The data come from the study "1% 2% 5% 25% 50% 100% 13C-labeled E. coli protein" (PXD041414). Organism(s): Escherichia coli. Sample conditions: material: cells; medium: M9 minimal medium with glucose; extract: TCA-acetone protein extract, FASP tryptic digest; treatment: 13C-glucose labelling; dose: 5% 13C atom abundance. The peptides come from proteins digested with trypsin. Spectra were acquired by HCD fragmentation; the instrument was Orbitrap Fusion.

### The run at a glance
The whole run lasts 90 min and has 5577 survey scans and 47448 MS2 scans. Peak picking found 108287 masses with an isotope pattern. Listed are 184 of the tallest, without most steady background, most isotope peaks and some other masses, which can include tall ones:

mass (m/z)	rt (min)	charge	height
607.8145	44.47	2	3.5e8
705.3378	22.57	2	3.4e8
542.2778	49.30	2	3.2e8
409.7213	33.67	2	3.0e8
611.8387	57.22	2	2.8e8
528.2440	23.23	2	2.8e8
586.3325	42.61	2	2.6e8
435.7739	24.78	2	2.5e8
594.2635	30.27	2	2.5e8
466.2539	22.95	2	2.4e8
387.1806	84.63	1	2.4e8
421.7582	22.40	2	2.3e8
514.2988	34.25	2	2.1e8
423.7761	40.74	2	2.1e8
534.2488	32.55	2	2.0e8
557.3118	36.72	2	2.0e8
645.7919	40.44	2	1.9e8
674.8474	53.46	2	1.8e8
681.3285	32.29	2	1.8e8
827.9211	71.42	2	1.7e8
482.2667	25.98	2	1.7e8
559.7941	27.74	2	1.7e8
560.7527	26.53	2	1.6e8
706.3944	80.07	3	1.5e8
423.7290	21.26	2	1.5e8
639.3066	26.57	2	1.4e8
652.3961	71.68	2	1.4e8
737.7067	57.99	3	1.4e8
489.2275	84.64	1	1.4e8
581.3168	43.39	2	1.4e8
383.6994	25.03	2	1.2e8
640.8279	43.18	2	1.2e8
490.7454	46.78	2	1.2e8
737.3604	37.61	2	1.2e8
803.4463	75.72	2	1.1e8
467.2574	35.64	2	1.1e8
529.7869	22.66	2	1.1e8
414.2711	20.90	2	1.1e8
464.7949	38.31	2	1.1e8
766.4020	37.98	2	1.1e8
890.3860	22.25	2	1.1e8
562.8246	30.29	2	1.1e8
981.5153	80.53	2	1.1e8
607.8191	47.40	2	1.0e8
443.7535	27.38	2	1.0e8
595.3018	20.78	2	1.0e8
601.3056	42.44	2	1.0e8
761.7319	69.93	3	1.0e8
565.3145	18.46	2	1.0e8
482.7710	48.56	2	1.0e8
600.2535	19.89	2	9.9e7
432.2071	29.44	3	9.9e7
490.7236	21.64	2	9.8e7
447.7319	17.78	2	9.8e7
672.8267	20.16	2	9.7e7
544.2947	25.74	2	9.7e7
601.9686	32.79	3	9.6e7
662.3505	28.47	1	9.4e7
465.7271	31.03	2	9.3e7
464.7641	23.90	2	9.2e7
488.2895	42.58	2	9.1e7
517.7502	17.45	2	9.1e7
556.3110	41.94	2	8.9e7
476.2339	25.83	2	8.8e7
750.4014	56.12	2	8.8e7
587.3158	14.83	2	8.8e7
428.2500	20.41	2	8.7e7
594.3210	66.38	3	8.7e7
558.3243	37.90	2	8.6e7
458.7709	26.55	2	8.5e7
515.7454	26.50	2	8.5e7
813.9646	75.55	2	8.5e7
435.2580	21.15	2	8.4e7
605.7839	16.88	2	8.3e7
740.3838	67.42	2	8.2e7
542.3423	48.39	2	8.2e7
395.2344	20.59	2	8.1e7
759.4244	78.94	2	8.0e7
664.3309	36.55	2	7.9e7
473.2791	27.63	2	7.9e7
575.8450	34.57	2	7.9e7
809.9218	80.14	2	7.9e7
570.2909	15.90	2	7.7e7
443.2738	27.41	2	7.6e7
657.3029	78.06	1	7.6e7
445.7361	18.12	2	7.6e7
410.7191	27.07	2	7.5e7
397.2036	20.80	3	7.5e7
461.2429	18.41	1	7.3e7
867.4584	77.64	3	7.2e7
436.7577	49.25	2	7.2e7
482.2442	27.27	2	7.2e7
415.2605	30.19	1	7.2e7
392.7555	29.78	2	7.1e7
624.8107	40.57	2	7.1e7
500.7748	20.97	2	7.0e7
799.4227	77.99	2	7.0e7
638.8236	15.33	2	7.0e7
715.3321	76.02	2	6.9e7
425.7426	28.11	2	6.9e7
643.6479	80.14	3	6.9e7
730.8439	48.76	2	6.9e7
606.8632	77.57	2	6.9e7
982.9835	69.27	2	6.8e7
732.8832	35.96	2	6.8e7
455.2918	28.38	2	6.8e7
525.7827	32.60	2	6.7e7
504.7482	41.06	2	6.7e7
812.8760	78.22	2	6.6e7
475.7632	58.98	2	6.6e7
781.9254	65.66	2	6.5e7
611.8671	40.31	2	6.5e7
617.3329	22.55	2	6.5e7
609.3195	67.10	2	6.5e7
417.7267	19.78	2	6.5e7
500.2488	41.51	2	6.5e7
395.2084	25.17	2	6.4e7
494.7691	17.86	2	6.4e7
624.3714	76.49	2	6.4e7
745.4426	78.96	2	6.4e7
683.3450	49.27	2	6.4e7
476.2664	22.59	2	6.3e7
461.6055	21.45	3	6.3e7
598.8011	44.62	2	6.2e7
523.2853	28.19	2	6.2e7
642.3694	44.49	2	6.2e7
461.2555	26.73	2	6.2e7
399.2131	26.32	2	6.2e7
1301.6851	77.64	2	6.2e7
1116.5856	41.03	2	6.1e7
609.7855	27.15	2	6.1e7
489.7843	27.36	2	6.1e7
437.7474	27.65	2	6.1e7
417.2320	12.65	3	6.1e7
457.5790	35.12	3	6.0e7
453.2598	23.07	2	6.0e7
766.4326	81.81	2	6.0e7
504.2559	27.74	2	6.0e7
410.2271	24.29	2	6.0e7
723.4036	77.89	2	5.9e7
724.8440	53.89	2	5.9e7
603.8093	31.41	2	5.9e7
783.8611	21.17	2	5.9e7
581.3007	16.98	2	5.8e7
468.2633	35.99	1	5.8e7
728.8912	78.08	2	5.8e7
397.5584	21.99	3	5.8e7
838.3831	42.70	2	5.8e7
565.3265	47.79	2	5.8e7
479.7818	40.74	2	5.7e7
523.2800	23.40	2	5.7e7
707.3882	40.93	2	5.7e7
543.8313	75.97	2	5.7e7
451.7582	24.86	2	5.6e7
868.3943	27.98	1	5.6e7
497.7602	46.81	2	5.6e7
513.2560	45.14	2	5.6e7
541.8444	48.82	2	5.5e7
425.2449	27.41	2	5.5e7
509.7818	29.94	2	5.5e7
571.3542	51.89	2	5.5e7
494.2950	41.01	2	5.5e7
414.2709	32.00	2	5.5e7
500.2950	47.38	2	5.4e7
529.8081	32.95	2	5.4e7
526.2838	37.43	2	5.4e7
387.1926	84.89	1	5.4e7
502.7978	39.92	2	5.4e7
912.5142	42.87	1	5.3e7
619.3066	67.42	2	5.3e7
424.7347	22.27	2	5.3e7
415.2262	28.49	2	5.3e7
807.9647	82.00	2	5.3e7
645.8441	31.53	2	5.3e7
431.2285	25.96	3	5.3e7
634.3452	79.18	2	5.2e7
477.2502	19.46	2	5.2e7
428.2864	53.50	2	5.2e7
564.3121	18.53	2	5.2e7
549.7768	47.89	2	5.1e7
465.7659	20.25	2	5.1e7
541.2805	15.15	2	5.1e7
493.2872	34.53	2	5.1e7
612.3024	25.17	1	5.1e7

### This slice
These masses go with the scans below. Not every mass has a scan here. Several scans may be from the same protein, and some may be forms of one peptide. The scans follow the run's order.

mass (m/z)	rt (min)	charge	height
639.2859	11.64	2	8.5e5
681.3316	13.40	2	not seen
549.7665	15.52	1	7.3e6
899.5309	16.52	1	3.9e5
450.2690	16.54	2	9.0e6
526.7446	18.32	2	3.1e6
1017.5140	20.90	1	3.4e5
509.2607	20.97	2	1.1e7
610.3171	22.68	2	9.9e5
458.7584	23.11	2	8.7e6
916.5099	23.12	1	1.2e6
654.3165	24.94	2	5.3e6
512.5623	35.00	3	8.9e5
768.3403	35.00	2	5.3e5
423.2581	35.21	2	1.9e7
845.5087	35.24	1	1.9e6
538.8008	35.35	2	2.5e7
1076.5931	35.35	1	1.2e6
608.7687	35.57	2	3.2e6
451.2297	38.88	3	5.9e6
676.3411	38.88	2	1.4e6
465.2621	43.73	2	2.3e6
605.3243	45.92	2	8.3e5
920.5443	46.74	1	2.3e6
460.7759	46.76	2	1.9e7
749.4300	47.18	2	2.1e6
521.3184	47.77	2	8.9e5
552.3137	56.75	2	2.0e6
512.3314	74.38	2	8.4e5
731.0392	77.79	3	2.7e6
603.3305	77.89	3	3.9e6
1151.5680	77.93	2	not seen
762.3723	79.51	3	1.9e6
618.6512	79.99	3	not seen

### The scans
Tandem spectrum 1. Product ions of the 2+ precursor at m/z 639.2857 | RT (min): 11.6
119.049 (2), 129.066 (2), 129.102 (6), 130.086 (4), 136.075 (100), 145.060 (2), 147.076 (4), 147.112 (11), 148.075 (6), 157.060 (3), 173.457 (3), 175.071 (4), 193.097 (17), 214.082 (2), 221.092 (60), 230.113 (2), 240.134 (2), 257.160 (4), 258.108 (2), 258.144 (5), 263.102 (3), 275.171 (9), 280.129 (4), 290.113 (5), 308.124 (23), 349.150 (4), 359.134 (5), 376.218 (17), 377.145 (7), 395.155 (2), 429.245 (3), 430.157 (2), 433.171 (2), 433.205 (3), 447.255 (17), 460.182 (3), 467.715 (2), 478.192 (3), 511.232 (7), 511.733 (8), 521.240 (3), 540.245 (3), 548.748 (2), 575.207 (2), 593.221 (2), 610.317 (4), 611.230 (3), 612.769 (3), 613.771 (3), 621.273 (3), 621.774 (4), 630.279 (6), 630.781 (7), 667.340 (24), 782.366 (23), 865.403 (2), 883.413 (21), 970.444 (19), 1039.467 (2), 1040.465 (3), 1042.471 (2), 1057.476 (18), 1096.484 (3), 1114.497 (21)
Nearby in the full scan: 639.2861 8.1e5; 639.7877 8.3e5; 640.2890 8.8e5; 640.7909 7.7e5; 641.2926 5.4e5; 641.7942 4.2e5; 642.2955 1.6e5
Hits:
1. YGSSTDGYATQK, firm, 99%
Source protein: LPS-assembly protein LptD (lptD, Q8XA13)
Peak labels:
136.075  immonium Y
221.092  b2
667.340  y6
782.366  y7
308.124  b3
883.413  y8
1114.497  y11
970.444  y9
1057.476  y10
376.218  y3
193.097  a2
447.255  y4
147.112  y1
275.171  y2
630.781  parent-18^2 isotope
377.145  b4-18
129.102  y1-18
630.279  parent-18^2
290.113  b3-18
258.144  y2-17
610.317  y5
130.086  y1-17
175.071  int. SS
257.160  y2-18
147.076  int. SS-28
280.129  a3
1096.484  y11-18
157.060  int. SS-18
429.245  y4-18
611.230  b6
433.205  y8-18^2
478.192  b5-18
1040.465  y10-18 isotope
865.403  y8-18
593.221  b6-18
230.113  int. TQ
145.060  int. GS
395.155  b4
1039.467  y10-18
548.748  y11-18^2

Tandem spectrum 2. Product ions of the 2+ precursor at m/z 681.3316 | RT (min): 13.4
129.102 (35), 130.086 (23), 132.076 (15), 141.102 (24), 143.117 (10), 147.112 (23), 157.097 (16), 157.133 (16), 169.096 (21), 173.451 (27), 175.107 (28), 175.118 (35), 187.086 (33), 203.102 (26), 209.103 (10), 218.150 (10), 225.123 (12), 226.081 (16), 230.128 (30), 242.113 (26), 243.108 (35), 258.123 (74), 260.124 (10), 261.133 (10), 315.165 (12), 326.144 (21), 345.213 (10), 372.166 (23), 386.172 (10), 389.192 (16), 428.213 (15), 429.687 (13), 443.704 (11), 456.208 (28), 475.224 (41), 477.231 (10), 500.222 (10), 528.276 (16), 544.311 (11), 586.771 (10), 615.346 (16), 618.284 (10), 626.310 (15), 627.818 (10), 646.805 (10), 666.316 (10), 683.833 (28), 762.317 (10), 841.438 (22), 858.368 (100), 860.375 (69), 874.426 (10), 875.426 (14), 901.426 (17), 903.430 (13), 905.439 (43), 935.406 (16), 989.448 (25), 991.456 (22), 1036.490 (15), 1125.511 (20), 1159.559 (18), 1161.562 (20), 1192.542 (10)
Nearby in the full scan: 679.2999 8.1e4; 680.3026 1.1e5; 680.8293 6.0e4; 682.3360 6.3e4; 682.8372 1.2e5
Hits:
1. TTGLDSDQGPTAAK, firm, 99%
Source protein: Leu/Ile/Val-binding protein (livJ, P0AD98)
Peak labels:
129.102  y1-18
175.107  a2
203.102  b2
242.113  b3-18
989.448  y10
130.086  y1-17
147.112  y1
1159.559  y12
544.311  y6
874.426  y9
218.150  y2
260.124  b3

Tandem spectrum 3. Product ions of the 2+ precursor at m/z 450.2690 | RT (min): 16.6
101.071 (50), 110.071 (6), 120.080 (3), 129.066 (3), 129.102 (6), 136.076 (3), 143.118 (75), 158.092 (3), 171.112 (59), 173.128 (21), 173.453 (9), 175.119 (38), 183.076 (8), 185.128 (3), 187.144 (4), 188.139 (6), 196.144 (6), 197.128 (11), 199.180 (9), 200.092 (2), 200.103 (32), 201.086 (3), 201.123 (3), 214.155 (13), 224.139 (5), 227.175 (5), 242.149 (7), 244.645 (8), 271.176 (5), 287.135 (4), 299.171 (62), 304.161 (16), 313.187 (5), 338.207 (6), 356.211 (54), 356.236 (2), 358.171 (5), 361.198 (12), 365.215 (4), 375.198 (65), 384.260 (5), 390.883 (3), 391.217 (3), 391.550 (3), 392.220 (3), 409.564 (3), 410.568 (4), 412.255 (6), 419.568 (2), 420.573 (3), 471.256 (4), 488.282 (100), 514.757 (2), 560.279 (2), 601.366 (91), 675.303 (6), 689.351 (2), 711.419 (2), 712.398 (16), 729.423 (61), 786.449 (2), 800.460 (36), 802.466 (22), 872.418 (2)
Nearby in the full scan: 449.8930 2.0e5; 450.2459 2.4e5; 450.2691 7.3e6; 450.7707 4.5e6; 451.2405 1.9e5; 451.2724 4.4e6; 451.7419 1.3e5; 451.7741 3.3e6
Hits:
1. VAQIIAER, firm, 99%
Source protein: Histidinol-phosphate aminotransferase (hisC, Q9S5G6)
Peak labels:
488.282  y4
601.366  y5
143.118  a2
375.198  y3
299.171  b3
729.423  y6
171.112  b2
356.211  y6-18^2
101.071  immonium Q
175.119  y1
800.460  y7
200.103  int. AQ
712.398  y6-17
304.161  y2
214.155  int. QI-28
199.180  int. II-28
244.645  y4^2
183.076  int. AE-18
242.149  int. QI
412.255  b4
227.175  int. II
358.171  y3-17
271.176  a3
313.187  int. AQI
384.260  a4
287.135  y2-17
471.256  y4-17
365.215  y6^2
392.220  y7-17^2
158.092  y1-17
185.128  int. IA
201.086  int. AE
711.419  y6-18

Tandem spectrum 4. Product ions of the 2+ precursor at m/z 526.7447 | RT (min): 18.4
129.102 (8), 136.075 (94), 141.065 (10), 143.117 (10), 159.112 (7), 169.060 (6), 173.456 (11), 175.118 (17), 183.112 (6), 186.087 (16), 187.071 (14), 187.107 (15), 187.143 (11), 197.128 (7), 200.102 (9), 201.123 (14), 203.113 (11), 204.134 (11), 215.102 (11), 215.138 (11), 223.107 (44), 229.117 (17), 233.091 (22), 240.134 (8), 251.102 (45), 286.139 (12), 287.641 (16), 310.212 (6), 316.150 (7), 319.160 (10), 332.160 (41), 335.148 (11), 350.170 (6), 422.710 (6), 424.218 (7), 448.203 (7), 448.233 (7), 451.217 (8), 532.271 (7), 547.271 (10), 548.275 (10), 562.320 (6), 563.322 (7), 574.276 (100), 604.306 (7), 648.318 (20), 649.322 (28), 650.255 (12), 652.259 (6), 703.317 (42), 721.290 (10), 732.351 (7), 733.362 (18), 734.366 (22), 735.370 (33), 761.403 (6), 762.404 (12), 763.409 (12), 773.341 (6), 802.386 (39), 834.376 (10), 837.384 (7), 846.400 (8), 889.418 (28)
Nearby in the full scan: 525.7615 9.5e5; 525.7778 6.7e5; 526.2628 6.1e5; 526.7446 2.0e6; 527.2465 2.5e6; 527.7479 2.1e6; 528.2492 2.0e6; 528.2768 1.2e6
Hits:
1. YSVEPNGMR, firm, 99%
Source protein: Probable L,D-transpeptidase YnhG (ynhG, P76193)
Peak labels:
574.276  y5
136.075  immonium Y
251.102  b2
223.107  a2
703.317  y6
332.160  b3-18
802.386  y7
889.418  y8
233.091  b2-18
229.117  int. VE
175.118  y1
287.641  y5^2
187.107  int. SV
201.123  int. VE-28
159.112  int. SV-28
316.150  int. SVE
350.170  b3

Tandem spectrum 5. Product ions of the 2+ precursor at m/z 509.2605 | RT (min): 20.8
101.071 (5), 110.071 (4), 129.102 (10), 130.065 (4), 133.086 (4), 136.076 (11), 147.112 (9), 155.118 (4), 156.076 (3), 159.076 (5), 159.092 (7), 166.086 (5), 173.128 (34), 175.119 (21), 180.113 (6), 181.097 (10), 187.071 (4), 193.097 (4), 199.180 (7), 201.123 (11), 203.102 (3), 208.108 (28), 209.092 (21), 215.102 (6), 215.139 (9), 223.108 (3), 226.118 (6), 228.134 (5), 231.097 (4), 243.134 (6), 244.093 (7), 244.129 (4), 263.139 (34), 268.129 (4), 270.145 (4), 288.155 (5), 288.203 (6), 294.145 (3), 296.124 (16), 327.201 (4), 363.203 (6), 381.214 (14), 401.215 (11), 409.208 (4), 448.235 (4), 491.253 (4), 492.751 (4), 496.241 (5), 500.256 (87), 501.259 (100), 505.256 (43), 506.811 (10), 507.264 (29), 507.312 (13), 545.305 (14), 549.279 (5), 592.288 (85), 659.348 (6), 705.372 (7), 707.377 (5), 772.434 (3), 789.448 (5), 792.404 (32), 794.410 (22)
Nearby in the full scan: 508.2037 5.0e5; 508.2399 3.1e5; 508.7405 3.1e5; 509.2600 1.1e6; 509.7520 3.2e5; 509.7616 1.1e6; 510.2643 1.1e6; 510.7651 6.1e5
Hits:
1. QPSLSGC[Carbamidomethyl]LR, firm, 99%
Source protein: Histidinol-phosphate aminotransferase (hisC, Q9S5G6)
Peak labels:
500.256  parent-18^2
592.288  y5
505.256  y4
173.128  int. SL-28
792.404  y7
208.108  b2-18
175.119  y1
209.092  b2-17
296.124  b3-17
201.123  int. SL
705.372  y6
226.118  b2
288.203  y2
496.241  b5-17
288.155  int. SLS
101.071  a1
409.208  b4-17
448.235  y3
270.145  int. SLS-18

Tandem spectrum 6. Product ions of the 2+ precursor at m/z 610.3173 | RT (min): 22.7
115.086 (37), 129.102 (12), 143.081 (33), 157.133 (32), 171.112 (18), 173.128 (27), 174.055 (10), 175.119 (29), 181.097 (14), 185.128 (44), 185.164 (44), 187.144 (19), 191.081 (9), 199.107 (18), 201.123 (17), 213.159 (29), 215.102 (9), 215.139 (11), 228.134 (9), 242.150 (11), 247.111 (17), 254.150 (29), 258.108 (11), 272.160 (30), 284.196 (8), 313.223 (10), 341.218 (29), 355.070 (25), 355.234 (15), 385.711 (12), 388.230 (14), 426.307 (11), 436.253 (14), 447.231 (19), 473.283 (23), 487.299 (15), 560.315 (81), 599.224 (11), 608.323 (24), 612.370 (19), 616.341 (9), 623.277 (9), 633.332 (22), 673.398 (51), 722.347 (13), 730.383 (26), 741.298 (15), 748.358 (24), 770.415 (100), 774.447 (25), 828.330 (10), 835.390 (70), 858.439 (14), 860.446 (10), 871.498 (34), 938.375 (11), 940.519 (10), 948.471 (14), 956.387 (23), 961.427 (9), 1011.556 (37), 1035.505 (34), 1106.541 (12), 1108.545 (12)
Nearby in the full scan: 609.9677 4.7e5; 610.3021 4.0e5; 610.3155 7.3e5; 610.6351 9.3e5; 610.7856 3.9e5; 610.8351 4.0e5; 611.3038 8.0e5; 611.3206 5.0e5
Hits:
1. IASLSDSVSNAR, firm, 99%
Source protein: Chromosome partition protein MukB (mukB, Q8XDG0)
Peak labels:
835.390  y8
185.128  b2
1035.505  y10
157.133  a2
272.160  b3
254.150  b3-18
175.119  y1
748.358  y7
633.332  y6
447.231  y4
948.471  y9
1106.541  y11
Probable co-eluting peptide: AADSC[Carbamidomethyl]HVSQPTLSGQIR (3+), giving b2 143.081, b3 258.108, y4 473.283, y5 560.315, y6 673.398, b7 741.298, y7 774.447, b8 828.330, y8 871.498, b9 956.387

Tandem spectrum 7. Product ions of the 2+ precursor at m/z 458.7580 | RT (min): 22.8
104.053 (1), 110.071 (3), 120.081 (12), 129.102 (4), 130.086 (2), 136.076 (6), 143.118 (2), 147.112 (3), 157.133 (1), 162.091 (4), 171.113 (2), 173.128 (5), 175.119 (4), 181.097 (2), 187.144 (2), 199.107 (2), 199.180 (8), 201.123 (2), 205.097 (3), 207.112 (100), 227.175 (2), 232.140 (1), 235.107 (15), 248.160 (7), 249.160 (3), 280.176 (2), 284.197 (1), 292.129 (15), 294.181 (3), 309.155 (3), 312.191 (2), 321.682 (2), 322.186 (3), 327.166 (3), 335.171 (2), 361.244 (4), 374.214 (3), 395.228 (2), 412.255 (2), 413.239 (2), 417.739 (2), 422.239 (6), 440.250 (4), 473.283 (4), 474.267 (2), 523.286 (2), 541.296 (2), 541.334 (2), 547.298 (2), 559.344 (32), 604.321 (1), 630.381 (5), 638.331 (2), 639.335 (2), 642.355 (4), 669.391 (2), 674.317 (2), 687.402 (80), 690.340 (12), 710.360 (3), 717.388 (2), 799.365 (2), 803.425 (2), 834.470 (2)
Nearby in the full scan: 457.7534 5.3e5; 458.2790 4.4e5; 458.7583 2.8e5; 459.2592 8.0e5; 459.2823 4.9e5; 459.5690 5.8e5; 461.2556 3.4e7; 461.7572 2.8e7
Hits:
1. ILSEIEGR, good, 90%
Source protein: Guanosine-3',5'-bis(diphosphate) 3'-pyrophosphohydrolase (spoT, P0AG25)
Peak labels:
690.340  y6
199.180  a2
175.119  y1
227.175  b2
803.425  y7
474.267  y4
232.140  y2

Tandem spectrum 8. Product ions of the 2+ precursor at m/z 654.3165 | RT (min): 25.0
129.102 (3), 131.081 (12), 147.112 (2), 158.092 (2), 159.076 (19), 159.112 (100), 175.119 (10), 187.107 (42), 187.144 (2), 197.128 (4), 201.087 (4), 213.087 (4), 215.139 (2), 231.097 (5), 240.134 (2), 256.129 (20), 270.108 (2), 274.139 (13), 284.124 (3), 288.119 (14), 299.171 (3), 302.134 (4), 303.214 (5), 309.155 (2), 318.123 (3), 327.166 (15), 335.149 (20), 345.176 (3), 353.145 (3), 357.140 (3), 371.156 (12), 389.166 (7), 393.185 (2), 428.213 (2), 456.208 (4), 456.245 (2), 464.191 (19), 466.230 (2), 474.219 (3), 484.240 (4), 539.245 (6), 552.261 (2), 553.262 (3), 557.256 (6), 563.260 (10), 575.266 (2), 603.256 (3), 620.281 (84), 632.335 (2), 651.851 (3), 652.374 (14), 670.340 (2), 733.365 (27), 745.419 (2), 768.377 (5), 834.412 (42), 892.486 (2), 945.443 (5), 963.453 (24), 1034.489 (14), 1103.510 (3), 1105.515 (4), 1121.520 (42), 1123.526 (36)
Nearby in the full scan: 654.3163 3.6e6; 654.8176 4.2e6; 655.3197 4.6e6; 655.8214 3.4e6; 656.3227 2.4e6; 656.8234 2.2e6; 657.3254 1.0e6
Hits:
1. SVSAETIGVEC[Carbamidomethyl]R, firm, 99%
Source protein: Histidinol-phosphate aminotransferase (hisC, Q9S5G6)
Peak labels:
159.112  a2
620.281  y5
187.107  b2
1121.520  y10
834.412  y7
733.365  y6
963.453  y8
335.149  y2
256.129  b3-18
159.076  int. SA
464.191  y3
327.166  b4-18
288.119  int. SAE
1034.489  y9
274.139  b3
131.081  int. SA-28
563.260  y4
175.119  y1
389.166  int. SAET
557.256  b6-18
231.097  int. ET
945.443  y8-18
213.087  int. ET-18
302.134  int. AET
197.128  int. TI-18
456.208  b5-18
201.087  int. AE
1103.510  y10-18
318.123  y2-17
345.176  b4
284.124  int. AET-18
603.256  y5-17
474.219  b5
187.144  int. TI-28
215.139  int. TI
270.108  int. SAE-18
552.261  y10-18^2
158.092  y1-17
575.266  b6
670.340  b7-18

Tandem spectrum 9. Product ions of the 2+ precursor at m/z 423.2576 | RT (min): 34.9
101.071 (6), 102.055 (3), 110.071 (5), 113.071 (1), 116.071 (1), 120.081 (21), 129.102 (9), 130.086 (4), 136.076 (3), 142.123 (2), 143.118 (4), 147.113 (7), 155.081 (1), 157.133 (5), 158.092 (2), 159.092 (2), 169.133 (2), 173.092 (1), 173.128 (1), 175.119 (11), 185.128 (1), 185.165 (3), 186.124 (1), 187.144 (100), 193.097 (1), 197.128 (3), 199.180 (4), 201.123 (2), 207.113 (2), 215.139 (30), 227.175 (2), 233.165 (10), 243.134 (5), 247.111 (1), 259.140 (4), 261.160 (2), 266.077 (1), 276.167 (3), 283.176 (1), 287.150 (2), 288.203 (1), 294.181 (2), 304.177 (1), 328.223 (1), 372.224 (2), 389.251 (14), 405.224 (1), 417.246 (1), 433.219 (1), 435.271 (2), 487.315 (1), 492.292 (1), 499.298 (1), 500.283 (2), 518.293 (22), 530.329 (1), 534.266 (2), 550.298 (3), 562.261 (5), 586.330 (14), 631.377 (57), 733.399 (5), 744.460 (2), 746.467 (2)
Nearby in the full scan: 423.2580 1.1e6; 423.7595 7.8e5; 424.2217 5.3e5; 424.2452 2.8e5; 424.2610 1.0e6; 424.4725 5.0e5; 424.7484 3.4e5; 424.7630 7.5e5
Hits:
1. TLLELTR, firm, 99%
Source protein: Histidinol-phosphate aminotransferase (hisC, Q9S5G6)
Peak labels:
187.144  a2
631.377  y5
215.139  b2
518.293  y4
389.251  y3
175.119  y1
243.134  int. LE
199.180  int. LL-28
259.140  y2-17
276.167  y2
102.055  immonium E
197.128  b2-18
744.460  y6
372.224  y3-17
158.092  y1-17
500.283  y4-18
227.175  int. LL
328.223  b3

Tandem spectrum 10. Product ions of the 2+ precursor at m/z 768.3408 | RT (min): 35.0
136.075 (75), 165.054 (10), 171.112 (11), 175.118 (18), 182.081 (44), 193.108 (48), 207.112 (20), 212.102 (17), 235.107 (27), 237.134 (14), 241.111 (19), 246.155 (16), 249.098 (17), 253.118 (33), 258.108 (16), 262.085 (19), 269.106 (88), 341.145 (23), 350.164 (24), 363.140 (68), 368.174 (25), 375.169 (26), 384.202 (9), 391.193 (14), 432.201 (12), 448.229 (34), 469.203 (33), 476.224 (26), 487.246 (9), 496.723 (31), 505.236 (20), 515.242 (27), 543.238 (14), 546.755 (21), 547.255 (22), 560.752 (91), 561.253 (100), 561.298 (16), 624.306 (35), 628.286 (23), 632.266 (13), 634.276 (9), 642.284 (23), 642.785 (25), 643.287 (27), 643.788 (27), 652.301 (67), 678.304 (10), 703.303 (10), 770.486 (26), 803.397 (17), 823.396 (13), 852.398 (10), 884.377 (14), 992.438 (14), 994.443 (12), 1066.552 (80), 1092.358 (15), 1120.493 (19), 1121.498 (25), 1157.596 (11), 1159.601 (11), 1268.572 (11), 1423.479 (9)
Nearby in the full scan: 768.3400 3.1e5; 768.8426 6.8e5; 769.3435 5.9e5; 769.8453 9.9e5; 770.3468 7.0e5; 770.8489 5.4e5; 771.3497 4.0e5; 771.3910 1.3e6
Hits:
1. HMVFHPNEQYAY, firm, 99%
Source protein: 6-phosphogluconolactonase (pgl, Q8X926)
Peak labels:
561.253  b9^2 isotope
560.752  b9^2
269.106  b2
136.075  immonium Y
652.301  b5
182.081  y1
624.306  a5
253.118  y2
469.203  int. PNEQ
496.723  b8^2
235.107  y2-18
643.788  b10^2 3rd isotope
515.242  b4
643.287  b10^2 2nd isotope
1121.498  b9 isotope
642.785  b10^2 isotope
368.174  b3
350.164  b3-18
341.145  int. PNE
642.284  b10^2
241.111  a2
1120.493  b9
992.438  b8
884.377  y7
632.266  int. PNEQY
432.201  b7^2
703.303  int. PNEQYA
384.202  int. VFH
487.246  a4

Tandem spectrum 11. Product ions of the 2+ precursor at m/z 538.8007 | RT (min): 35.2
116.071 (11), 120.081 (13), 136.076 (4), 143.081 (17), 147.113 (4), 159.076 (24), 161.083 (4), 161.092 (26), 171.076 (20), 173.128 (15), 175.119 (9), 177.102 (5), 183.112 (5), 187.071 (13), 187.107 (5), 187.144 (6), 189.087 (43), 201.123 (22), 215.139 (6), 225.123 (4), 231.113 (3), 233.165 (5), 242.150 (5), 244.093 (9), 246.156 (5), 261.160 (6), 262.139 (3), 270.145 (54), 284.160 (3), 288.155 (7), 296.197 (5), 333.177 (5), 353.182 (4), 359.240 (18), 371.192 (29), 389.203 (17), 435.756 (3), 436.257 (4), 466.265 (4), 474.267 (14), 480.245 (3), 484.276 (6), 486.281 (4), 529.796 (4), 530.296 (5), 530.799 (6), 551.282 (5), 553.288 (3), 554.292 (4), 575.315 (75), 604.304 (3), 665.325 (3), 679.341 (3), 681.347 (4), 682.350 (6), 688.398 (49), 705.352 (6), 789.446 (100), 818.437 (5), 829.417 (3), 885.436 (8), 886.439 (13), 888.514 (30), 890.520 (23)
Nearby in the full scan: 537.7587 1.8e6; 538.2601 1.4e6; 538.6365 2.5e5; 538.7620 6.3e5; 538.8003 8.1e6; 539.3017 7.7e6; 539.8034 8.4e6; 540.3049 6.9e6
Hits:
1. STVTITDLAR, firm, 99%
Source protein: Histidinol-phosphate aminotransferase (hisC, Q9S5G6)
Peak labels:
789.446  y7
575.315  y5
270.145  b3-18
688.398  y6
189.087  b2
888.514  y8
371.192  b4-18
161.092  a2
201.123  int. TV
171.076  b2-18
359.240  y3
389.203  b4
173.128  int. TV-28
474.267  y4
175.119  y1
288.155  b3
187.144  int. TI-28
215.139  int. TI
484.276  b5-18
530.799  parent-18^2 2nd isotope
183.112  int. TV-18
246.156  y2
530.296  parent-18^2 isotope
529.796  parent-18^2
486.281  y9-18^2
435.756  y8-18^2

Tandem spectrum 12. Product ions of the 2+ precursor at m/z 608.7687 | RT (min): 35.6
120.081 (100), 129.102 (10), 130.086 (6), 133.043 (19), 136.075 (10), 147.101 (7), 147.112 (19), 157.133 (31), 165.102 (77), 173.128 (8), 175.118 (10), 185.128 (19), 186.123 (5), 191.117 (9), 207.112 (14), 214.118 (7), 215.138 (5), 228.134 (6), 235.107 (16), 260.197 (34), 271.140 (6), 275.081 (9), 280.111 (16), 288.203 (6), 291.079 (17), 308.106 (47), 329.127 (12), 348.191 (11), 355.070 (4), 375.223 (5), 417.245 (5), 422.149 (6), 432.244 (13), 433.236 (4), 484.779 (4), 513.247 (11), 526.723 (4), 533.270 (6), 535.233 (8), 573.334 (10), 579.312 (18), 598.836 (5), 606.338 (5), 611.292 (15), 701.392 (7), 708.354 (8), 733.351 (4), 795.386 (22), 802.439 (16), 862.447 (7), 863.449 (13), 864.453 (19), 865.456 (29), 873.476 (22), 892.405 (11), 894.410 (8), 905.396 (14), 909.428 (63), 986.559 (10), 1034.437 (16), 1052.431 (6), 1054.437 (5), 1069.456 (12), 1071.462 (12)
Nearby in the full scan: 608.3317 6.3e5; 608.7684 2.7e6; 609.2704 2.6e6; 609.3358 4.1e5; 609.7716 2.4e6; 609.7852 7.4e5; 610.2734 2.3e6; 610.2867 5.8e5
Hits:
1. FC[Carbamidomethyl]NSEFGDLK, firm, 99%
Source protein: UPF0502 protein YceH (yceH, Q8X8M9)
Peak labels:
120.081  immonium F
909.428  y8
308.106  b2
260.197  y2
795.386  y7
147.112  y1
133.043  immonium C(cam)
579.312  y5
280.111  a2
432.244  y4
1069.456  y9
892.405  y8-17
129.102  y1-18
275.081  int. C[Carbamidomethyl]N
708.354  y6
535.233  y9^2
422.149  b3
130.086  y1-17
375.223  y3
526.723  y9-17^2

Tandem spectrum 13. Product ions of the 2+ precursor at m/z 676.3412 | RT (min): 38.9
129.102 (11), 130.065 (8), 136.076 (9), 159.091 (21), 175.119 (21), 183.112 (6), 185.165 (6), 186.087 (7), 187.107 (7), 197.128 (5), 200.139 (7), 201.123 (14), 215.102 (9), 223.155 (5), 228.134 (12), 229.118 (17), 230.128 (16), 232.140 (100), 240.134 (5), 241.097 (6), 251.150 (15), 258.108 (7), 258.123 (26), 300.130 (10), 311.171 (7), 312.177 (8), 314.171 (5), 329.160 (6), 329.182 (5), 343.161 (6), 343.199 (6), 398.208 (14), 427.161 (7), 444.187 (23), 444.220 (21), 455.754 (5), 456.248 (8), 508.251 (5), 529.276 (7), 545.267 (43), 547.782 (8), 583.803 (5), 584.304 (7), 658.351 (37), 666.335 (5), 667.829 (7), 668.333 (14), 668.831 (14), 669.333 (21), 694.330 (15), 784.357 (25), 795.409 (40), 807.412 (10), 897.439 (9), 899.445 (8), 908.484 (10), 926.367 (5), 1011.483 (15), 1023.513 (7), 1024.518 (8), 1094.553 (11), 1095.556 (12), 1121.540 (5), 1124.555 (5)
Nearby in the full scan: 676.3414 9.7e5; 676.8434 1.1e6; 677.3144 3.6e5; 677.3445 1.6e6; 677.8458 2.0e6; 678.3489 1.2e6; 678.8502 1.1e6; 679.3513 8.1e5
Hits:
1. WAADIHITPDGR, firm, 99%
Source protein: 6-phosphogluconolactonase (pgl, Q8X926)
Peak labels:
232.140  y2
545.267  y5
795.409  y7
658.351  y6
258.123  b2
444.187  b4
444.220  y4
159.091  immonium W
175.119  y1
230.128  a2
694.330  b6
251.150  int. IH
398.208  y7^2
1095.556  y10 isotope
1094.553  y10
807.412  b7
547.782  y10^2
1024.518  y9 isotope
667.829  parent-17^2
1023.513  y9
258.108  int. AAD
329.160  b3
223.155  int. IH-28
666.335  a6
Probable co-eluting peptide: LDINIDEEVHR (2+), giving b2 229.118, y2 312.177, b4 456.248, y5 669.333, y6 784.357, y7 897.439, y8 1011.483

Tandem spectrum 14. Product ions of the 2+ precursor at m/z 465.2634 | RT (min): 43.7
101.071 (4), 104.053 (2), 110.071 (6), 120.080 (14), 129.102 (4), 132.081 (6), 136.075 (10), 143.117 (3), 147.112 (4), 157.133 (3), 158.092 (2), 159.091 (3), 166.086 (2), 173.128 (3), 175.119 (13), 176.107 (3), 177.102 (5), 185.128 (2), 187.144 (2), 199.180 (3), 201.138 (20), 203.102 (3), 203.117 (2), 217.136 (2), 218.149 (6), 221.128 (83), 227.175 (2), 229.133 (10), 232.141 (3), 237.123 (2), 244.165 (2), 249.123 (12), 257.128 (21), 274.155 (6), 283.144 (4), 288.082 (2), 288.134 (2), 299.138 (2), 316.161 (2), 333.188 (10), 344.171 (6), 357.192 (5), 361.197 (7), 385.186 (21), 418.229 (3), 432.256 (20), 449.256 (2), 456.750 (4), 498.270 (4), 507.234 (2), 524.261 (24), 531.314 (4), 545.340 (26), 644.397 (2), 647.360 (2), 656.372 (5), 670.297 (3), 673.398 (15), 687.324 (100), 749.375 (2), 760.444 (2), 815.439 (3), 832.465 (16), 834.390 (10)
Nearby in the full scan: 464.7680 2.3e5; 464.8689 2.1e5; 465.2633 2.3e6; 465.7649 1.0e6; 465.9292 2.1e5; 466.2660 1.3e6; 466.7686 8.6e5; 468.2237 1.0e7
Hits: unassigned

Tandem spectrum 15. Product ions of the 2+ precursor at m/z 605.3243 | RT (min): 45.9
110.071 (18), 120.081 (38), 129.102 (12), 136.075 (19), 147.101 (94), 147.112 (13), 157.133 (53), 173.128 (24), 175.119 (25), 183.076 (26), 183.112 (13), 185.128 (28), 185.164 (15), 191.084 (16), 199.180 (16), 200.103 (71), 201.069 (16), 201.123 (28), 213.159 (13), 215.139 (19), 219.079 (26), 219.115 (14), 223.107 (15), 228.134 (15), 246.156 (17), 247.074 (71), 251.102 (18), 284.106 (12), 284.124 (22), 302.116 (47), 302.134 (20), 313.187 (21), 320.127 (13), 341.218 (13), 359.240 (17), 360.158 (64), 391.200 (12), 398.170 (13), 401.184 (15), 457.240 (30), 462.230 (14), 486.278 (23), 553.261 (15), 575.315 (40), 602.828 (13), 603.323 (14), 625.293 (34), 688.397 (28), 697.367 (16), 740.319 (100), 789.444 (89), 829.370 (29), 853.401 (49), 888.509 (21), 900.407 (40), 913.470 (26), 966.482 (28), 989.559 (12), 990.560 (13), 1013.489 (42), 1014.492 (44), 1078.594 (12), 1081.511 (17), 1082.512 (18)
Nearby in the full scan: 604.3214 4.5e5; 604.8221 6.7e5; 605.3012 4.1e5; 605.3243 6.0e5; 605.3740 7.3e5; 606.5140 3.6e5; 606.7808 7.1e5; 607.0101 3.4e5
Hits:
1. MSTVTITDLAR at M+2, firm, 99%
Source protein: Histidinol-phosphate aminotransferase (hisC, Q9S5G6)
Peak labels:
789.444  y7
302.116  b3-18
575.315  y5
457.240  y4-17
688.397  y6
219.079  b2
175.119  y1
486.278  y9-18^2
888.509  y8
359.240  y3
246.156  y2
191.084  a2
201.069  b2-18
401.184  b4-18
320.127  b3
990.560  y9 isotope
989.559  y9

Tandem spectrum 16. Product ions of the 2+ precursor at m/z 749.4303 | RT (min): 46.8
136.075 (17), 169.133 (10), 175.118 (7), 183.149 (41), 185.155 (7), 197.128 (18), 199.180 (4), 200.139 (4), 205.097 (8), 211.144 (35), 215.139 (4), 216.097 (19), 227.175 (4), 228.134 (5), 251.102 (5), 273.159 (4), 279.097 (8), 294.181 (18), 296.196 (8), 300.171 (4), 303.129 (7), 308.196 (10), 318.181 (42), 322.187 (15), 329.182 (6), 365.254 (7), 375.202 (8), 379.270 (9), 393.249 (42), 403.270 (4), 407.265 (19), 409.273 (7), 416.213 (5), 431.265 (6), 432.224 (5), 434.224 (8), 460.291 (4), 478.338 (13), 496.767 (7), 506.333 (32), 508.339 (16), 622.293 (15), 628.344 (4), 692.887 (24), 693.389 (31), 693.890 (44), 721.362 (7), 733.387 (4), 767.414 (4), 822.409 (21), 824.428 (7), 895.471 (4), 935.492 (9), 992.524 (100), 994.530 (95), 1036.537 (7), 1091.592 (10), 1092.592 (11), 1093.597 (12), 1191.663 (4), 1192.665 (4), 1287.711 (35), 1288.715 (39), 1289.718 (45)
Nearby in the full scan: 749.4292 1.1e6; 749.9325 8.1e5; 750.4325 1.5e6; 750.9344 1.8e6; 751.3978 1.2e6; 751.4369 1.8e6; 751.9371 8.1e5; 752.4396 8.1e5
Hits:
1. LPPVVPAGPNNPLGR, firm, 99%
Source protein: Probable L,D-transpeptidase YnhG (ynhG, P76193)
Peak labels:
992.524  y10
1289.718  y13 2nd isotope
693.890  y14^2 2nd isotope
393.249  int. PPVV
183.149  a2
1288.715  y13 isotope
1287.711  y13
211.144  b2
506.333  b5
693.389  y14^2 isotope
692.887  y14^2
407.265  b4
294.181  int. PPV
478.338  a5
1093.597  y11 2nd isotope
1092.592  y11 isotope
308.196  b3
1091.592  y11
379.270  a4
296.196  int. PVV
496.767  y10^2
824.428  y8
175.118  y1
767.414  y7
895.471  y9

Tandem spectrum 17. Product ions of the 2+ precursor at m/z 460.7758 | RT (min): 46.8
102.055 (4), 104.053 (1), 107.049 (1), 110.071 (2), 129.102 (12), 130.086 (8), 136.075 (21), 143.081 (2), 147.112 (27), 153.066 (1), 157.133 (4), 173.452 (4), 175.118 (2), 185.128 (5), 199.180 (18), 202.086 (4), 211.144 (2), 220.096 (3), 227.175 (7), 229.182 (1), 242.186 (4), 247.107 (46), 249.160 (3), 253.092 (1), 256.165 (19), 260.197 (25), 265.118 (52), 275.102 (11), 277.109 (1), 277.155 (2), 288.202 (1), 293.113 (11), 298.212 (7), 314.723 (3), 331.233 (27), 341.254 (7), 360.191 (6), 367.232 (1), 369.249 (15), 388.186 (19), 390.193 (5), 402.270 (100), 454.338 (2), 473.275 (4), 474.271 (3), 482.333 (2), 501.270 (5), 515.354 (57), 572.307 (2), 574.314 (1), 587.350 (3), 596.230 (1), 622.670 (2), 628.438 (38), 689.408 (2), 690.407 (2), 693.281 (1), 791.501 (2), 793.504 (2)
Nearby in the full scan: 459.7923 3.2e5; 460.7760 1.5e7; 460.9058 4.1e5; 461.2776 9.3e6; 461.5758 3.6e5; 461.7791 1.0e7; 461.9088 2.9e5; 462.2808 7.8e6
Hits:
1. EYLIAALK, firm, 99%
Source protein: Histidinol-phosphate aminotransferase (hisC, Q9S5G6)
Peak labels:
402.270  y4
515.354  y5
265.118  a2
628.438  y6
331.233  y3
147.112  y1
260.197  y2
136.075  immonium Y
256.165  int. IAA
388.186  b3-18
199.180  int. LI-28
369.249  int. LIAA
129.102  y1-18
293.113  b2
275.102  b2-18
130.086  y1-17
298.212  int. LIA
227.175  int. LI
185.128  int. IA
501.270  b4-18
157.133  int. IA-28
102.055  a1
242.186  y2-18
249.160  int. YL-28
314.723  y6^2
572.307  b5-18
791.501  y7
277.155  int. YL
143.081  int. AA

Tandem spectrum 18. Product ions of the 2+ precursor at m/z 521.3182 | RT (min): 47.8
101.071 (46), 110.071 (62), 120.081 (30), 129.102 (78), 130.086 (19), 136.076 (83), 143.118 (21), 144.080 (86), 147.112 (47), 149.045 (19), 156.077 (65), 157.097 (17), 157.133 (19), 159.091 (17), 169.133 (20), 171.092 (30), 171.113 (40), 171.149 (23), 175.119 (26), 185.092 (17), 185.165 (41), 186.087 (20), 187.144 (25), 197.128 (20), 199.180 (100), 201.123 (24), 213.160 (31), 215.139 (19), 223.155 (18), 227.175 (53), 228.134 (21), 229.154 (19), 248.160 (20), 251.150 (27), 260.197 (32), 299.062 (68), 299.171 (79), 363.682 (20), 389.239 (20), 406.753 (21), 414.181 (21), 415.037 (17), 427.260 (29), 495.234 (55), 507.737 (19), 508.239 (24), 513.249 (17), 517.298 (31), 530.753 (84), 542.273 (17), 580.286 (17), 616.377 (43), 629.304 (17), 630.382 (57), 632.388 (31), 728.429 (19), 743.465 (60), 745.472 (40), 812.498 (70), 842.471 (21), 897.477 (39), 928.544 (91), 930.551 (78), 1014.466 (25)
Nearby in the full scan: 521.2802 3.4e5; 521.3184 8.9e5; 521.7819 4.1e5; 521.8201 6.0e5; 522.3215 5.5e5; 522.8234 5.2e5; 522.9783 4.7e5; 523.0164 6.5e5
Hits:
1. IGQLLQELK, firm, 99%
Source protein: Deoxyribose operon repressor (deoR, P0ACK7)
Peak labels:
928.544  y8
299.171  b3
129.102  y1-18
743.465  y6
630.382  y5
147.112  y1
101.071  immonium Q
171.113  b2
260.197  y2
517.298  y4
427.260  y7-18^2
143.118  a2
389.239  y3
130.086  y1-17

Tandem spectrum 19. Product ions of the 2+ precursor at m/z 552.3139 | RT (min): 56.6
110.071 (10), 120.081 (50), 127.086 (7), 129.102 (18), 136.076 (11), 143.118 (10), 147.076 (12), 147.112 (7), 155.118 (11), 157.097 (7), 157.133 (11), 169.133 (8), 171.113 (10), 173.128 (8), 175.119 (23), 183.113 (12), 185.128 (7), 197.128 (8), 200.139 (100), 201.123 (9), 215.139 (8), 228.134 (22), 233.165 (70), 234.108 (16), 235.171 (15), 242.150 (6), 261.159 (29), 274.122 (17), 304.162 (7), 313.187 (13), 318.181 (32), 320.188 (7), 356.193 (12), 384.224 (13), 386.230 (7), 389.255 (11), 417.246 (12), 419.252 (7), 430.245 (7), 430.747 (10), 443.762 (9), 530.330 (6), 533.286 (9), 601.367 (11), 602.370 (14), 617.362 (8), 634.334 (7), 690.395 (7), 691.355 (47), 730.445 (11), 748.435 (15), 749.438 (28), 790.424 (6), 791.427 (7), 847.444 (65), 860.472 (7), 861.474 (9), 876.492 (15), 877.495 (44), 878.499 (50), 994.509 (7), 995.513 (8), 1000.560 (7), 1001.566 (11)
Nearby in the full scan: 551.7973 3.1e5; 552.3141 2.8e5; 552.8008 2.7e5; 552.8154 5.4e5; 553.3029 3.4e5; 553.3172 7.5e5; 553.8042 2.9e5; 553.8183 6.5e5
Hits:
1. NIQFAILER, firm, 99%
Source protein: Lysine-sensitive aspartokinase 3 (lysC, P08660)
Peak labels:
200.139  a2
120.081  immonium F
175.119  y1
228.134  b2
876.492  y7
748.435  y6
356.193  b3
417.246  y3
601.367  y5
304.162  y2
530.330  y4

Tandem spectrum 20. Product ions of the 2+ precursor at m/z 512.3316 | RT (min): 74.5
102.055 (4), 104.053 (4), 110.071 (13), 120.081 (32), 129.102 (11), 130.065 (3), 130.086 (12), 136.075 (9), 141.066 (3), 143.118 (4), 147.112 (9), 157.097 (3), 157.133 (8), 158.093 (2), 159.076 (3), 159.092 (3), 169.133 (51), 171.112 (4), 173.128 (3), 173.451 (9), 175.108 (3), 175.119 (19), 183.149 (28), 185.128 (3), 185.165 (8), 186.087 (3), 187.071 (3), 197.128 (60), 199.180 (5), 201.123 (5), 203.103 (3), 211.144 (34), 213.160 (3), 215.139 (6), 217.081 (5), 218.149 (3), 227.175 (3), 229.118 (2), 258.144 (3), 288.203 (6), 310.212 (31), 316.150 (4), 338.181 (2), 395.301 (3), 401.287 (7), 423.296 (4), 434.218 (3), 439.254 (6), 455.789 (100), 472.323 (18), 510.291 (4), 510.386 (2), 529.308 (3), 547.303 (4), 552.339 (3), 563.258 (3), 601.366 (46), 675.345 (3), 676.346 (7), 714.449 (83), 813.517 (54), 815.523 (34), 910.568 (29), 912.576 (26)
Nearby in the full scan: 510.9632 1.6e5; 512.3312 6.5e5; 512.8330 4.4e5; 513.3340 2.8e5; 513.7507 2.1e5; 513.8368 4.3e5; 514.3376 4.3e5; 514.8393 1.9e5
Hits:
1. IPVIEALLR, firm, 99%
Source protein: Shikimate transporter (shiA, P76350)
Peak labels:
455.789  y8^2
714.449  y6
197.128  int. PV
813.517  y7
169.133  int. PV-28
601.366  y5
211.144  b2
310.212  b3
910.568  y8
183.149  a2
175.119  y1
472.323  y4
157.133  int. AL-28
185.165  int. VI-28
401.287  y3
439.254  int. PVIE
288.203  y2
199.180  int. LL-28
102.055  immonium E
423.296  b4
510.291  int. PVIEA
185.128  int. AL
213.160  int. VI
227.175  int. LL
395.301  a4
552.339  b5
158.093  y1-17

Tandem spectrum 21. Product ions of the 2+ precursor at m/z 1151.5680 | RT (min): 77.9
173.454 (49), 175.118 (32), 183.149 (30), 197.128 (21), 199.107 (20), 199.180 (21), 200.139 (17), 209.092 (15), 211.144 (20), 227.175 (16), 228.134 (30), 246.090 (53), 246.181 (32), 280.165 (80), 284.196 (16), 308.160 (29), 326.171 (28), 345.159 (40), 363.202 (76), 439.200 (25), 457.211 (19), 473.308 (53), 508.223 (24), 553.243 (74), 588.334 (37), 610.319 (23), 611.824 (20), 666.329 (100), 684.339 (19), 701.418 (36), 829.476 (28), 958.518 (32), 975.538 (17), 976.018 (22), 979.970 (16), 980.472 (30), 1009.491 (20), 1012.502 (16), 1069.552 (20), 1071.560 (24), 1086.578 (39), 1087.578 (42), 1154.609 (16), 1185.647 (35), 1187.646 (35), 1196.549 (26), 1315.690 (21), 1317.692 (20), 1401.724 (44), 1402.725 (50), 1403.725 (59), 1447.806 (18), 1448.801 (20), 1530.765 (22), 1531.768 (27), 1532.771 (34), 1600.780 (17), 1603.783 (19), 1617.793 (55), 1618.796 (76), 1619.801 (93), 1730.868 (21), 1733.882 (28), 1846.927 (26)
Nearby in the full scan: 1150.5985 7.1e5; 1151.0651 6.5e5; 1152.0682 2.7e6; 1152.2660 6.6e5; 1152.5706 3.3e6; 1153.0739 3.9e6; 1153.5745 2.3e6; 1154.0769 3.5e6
Hits:
1. EPVMNLSESEVQEQLDNLVK at M+1, firm, 99%
Source protein: UPF0502 protein YceH (yceH, Q8X8M9)
Peak labels:
666.329  b6-18
1619.801  y14 2nd isotope
1618.796  y14 isotope
553.243  b5-18
1403.725  y12 2nd isotope
1617.793  y14
473.308  y4
1402.725  y12 isotope
1401.724  y12
1087.578  y9 isotope
345.159  int. VMN
1086.578  y9
588.334  y5
701.418  y6
1185.647  y10
1532.771  y13 2nd isotope
958.518  y8
246.181  y2
980.472  y17-17^2 isotope
308.160  b3-18
326.171  b3
829.476  y7
1531.768  y13 isotope
439.200  b4-18
1530.765  y13
1730.868  y15
1069.552  y9-17
199.107  a2
457.211  b4
684.339  b6
1600.780  y14-17
979.970  y17-17^2
209.092  b2-18

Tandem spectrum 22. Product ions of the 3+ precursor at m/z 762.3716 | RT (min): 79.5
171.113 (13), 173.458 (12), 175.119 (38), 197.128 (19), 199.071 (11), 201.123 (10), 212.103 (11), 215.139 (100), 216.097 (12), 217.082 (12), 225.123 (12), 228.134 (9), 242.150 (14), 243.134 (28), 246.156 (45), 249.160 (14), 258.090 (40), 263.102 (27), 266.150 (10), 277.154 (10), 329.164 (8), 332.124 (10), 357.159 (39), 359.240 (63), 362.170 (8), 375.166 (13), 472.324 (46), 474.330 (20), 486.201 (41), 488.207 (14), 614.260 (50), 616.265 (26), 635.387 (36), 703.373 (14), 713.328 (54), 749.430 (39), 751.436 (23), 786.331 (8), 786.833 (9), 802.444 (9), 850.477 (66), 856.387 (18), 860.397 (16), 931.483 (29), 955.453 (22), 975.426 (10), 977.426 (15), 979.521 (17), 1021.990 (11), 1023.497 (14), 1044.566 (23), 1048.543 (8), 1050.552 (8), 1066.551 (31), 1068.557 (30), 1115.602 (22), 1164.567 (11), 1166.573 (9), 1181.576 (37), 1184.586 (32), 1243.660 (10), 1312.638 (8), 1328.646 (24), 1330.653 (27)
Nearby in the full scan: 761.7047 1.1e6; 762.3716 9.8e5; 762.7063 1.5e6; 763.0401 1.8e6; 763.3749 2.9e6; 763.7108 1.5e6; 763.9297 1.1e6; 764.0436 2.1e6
Hits:
1. EIPC[Carbamidomethyl]VEQVFDSETNYILAR at M+2, firm, 99%
Source protein: Histidinol-phosphate aminotransferase (hisC, Q9S5G6)
Peak labels:
215.139  a2
850.477  y7
359.240  y3
713.328  int. PC[Carbamidomethyl]VEQV
614.260  int. PC[Carbamidomethyl]VEQ
472.324  y4
246.156  y2
486.201  int. PC[Carbamidomethyl]VE
258.090  int. PC[Carbamidomethyl]
357.159  int. PC[Carbamidomethyl]V
749.430  y6
175.119  y1
1181.576  y10
635.387  y5
1066.551  y9
243.134  b2
263.102  int. FD
1328.646  y11
955.453  b8
856.387  b7
979.521  y8
249.160  int. YI-28
225.123  b2-18
217.082  int. SE
216.097  int. TN
199.071  int. SE-18
277.154  int. YI
228.134  int. QV
362.170  int. VFD
1048.543  y9-18

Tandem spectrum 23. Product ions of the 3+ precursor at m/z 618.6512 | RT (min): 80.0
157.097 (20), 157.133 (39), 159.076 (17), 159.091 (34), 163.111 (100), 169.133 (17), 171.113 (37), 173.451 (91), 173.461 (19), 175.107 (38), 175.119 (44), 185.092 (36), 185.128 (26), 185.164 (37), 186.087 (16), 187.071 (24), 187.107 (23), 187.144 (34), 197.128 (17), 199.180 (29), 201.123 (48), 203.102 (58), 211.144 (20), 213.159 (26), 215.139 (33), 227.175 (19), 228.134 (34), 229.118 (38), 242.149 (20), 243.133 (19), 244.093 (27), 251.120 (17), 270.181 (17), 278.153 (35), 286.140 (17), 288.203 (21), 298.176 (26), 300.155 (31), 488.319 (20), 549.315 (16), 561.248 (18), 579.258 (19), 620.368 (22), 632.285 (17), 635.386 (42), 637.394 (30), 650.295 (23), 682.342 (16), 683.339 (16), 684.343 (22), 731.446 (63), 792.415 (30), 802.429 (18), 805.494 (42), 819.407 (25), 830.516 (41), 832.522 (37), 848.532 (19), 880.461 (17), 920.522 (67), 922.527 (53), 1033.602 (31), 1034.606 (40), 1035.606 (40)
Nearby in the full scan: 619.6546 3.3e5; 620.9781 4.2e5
Hits:
1. C[Carbamidomethyl]GFTLANEEVINLLMK at M+2, fair, 80%
2. another sequence or form, speculative, 20%
Source protein: Histidinol-phosphate aminotransferase (hisC, Q9S5G6), if the peptide is right
Peak labels:
731.446  y6
830.516  y7
278.153  y2
650.295  b6
579.258  b5
561.248  b5-18
632.285  b6-18

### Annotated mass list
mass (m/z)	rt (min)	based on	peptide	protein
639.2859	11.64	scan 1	YGSSTDGYATQK	lptD
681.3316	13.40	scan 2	TTGLDSDQGPTAAK	livJ
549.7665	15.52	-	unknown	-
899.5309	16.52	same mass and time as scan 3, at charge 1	VAQIIAER	hisC
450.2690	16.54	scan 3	VAQIIAER	hisC
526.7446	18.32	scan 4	YSVEPNGMR	ynhG
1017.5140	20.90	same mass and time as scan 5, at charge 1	QPSLSGC[Carbamidomethyl]LR	hisC
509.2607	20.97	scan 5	QPSLSGC[Carbamidomethyl]LR	hisC
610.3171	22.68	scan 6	IASLSDSVSNAR	mukB
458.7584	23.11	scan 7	ILSEIEGR	spoT
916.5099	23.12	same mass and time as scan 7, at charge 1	ILSEIEGR	spoT
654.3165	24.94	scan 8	SVSAETIGVEC[Carbamidomethyl]R	hisC
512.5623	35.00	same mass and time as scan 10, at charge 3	HMVFHPNEQYAY	pgl
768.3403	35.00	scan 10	HMVFHPNEQYAY	pgl
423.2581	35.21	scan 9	TLLELTR	hisC
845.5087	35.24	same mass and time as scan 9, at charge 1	TLLELTR	hisC
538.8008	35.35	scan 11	STVTITDLAR	hisC
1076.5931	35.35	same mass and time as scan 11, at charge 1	STVTITDLAR	hisC
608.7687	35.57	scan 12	FC[Carbamidomethyl]NSEFGDLK	yceH
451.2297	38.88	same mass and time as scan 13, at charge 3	WAADIHITPDGR	pgl
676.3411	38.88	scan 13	WAADIHITPDGR	pgl
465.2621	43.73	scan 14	unknown	-
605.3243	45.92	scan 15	MSTVTITDLAR at M+2	hisC
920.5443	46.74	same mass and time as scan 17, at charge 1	EYLIAALK	hisC
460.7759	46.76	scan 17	EYLIAALK	hisC
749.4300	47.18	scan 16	LPPVVPAGPNNPLGR	ynhG
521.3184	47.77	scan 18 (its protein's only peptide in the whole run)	IGQLLQELK	deoR (rests on one peptide)
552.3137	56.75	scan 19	NIQFAILER	lysC
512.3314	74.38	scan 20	IPVIEALLR	shiA
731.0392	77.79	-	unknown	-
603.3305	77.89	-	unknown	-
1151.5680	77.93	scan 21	EPVMNLSESEVQEQLDNLVK at M+1	yceH
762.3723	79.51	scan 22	EIPC[Carbamidomethyl]VEQVFDSETNYILAR at M+2	hisC
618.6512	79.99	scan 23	C[Carbamidomethyl]GFTLANEEVINLLMK at M+2 (uncertain)	hisC, if the peptide is right

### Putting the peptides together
- Scans 3, 5, 8, 9, 11, 15, 17 and 22: 8 peptides of Histidinol-phosphate aminotransferase (hisC, Q9S5G6). These scans cover residues 1-11, 114-125, 170-176, 269-303 and 327-335 of its 356 residues. Scan 23 may belong here too.
- Scans 4 and 16: 2 peptides of Probable L,D-transpeptidase YnhG (ynhG, P76193). These scans cover residues 164-178 and 239-247 of its 334 residues.
- Scans 10 and 13: 2 peptides of 6-phosphogluconolactonase (pgl, Q8X926). These scans cover residues 180-191 and 230-241 of its 331 residues.
- Scans 12 and 21: 2 peptides of UPF0502 protein YceH (yceH, Q8X8M9). These scans cover residues 45-64 and 85-94 of its 215 residues.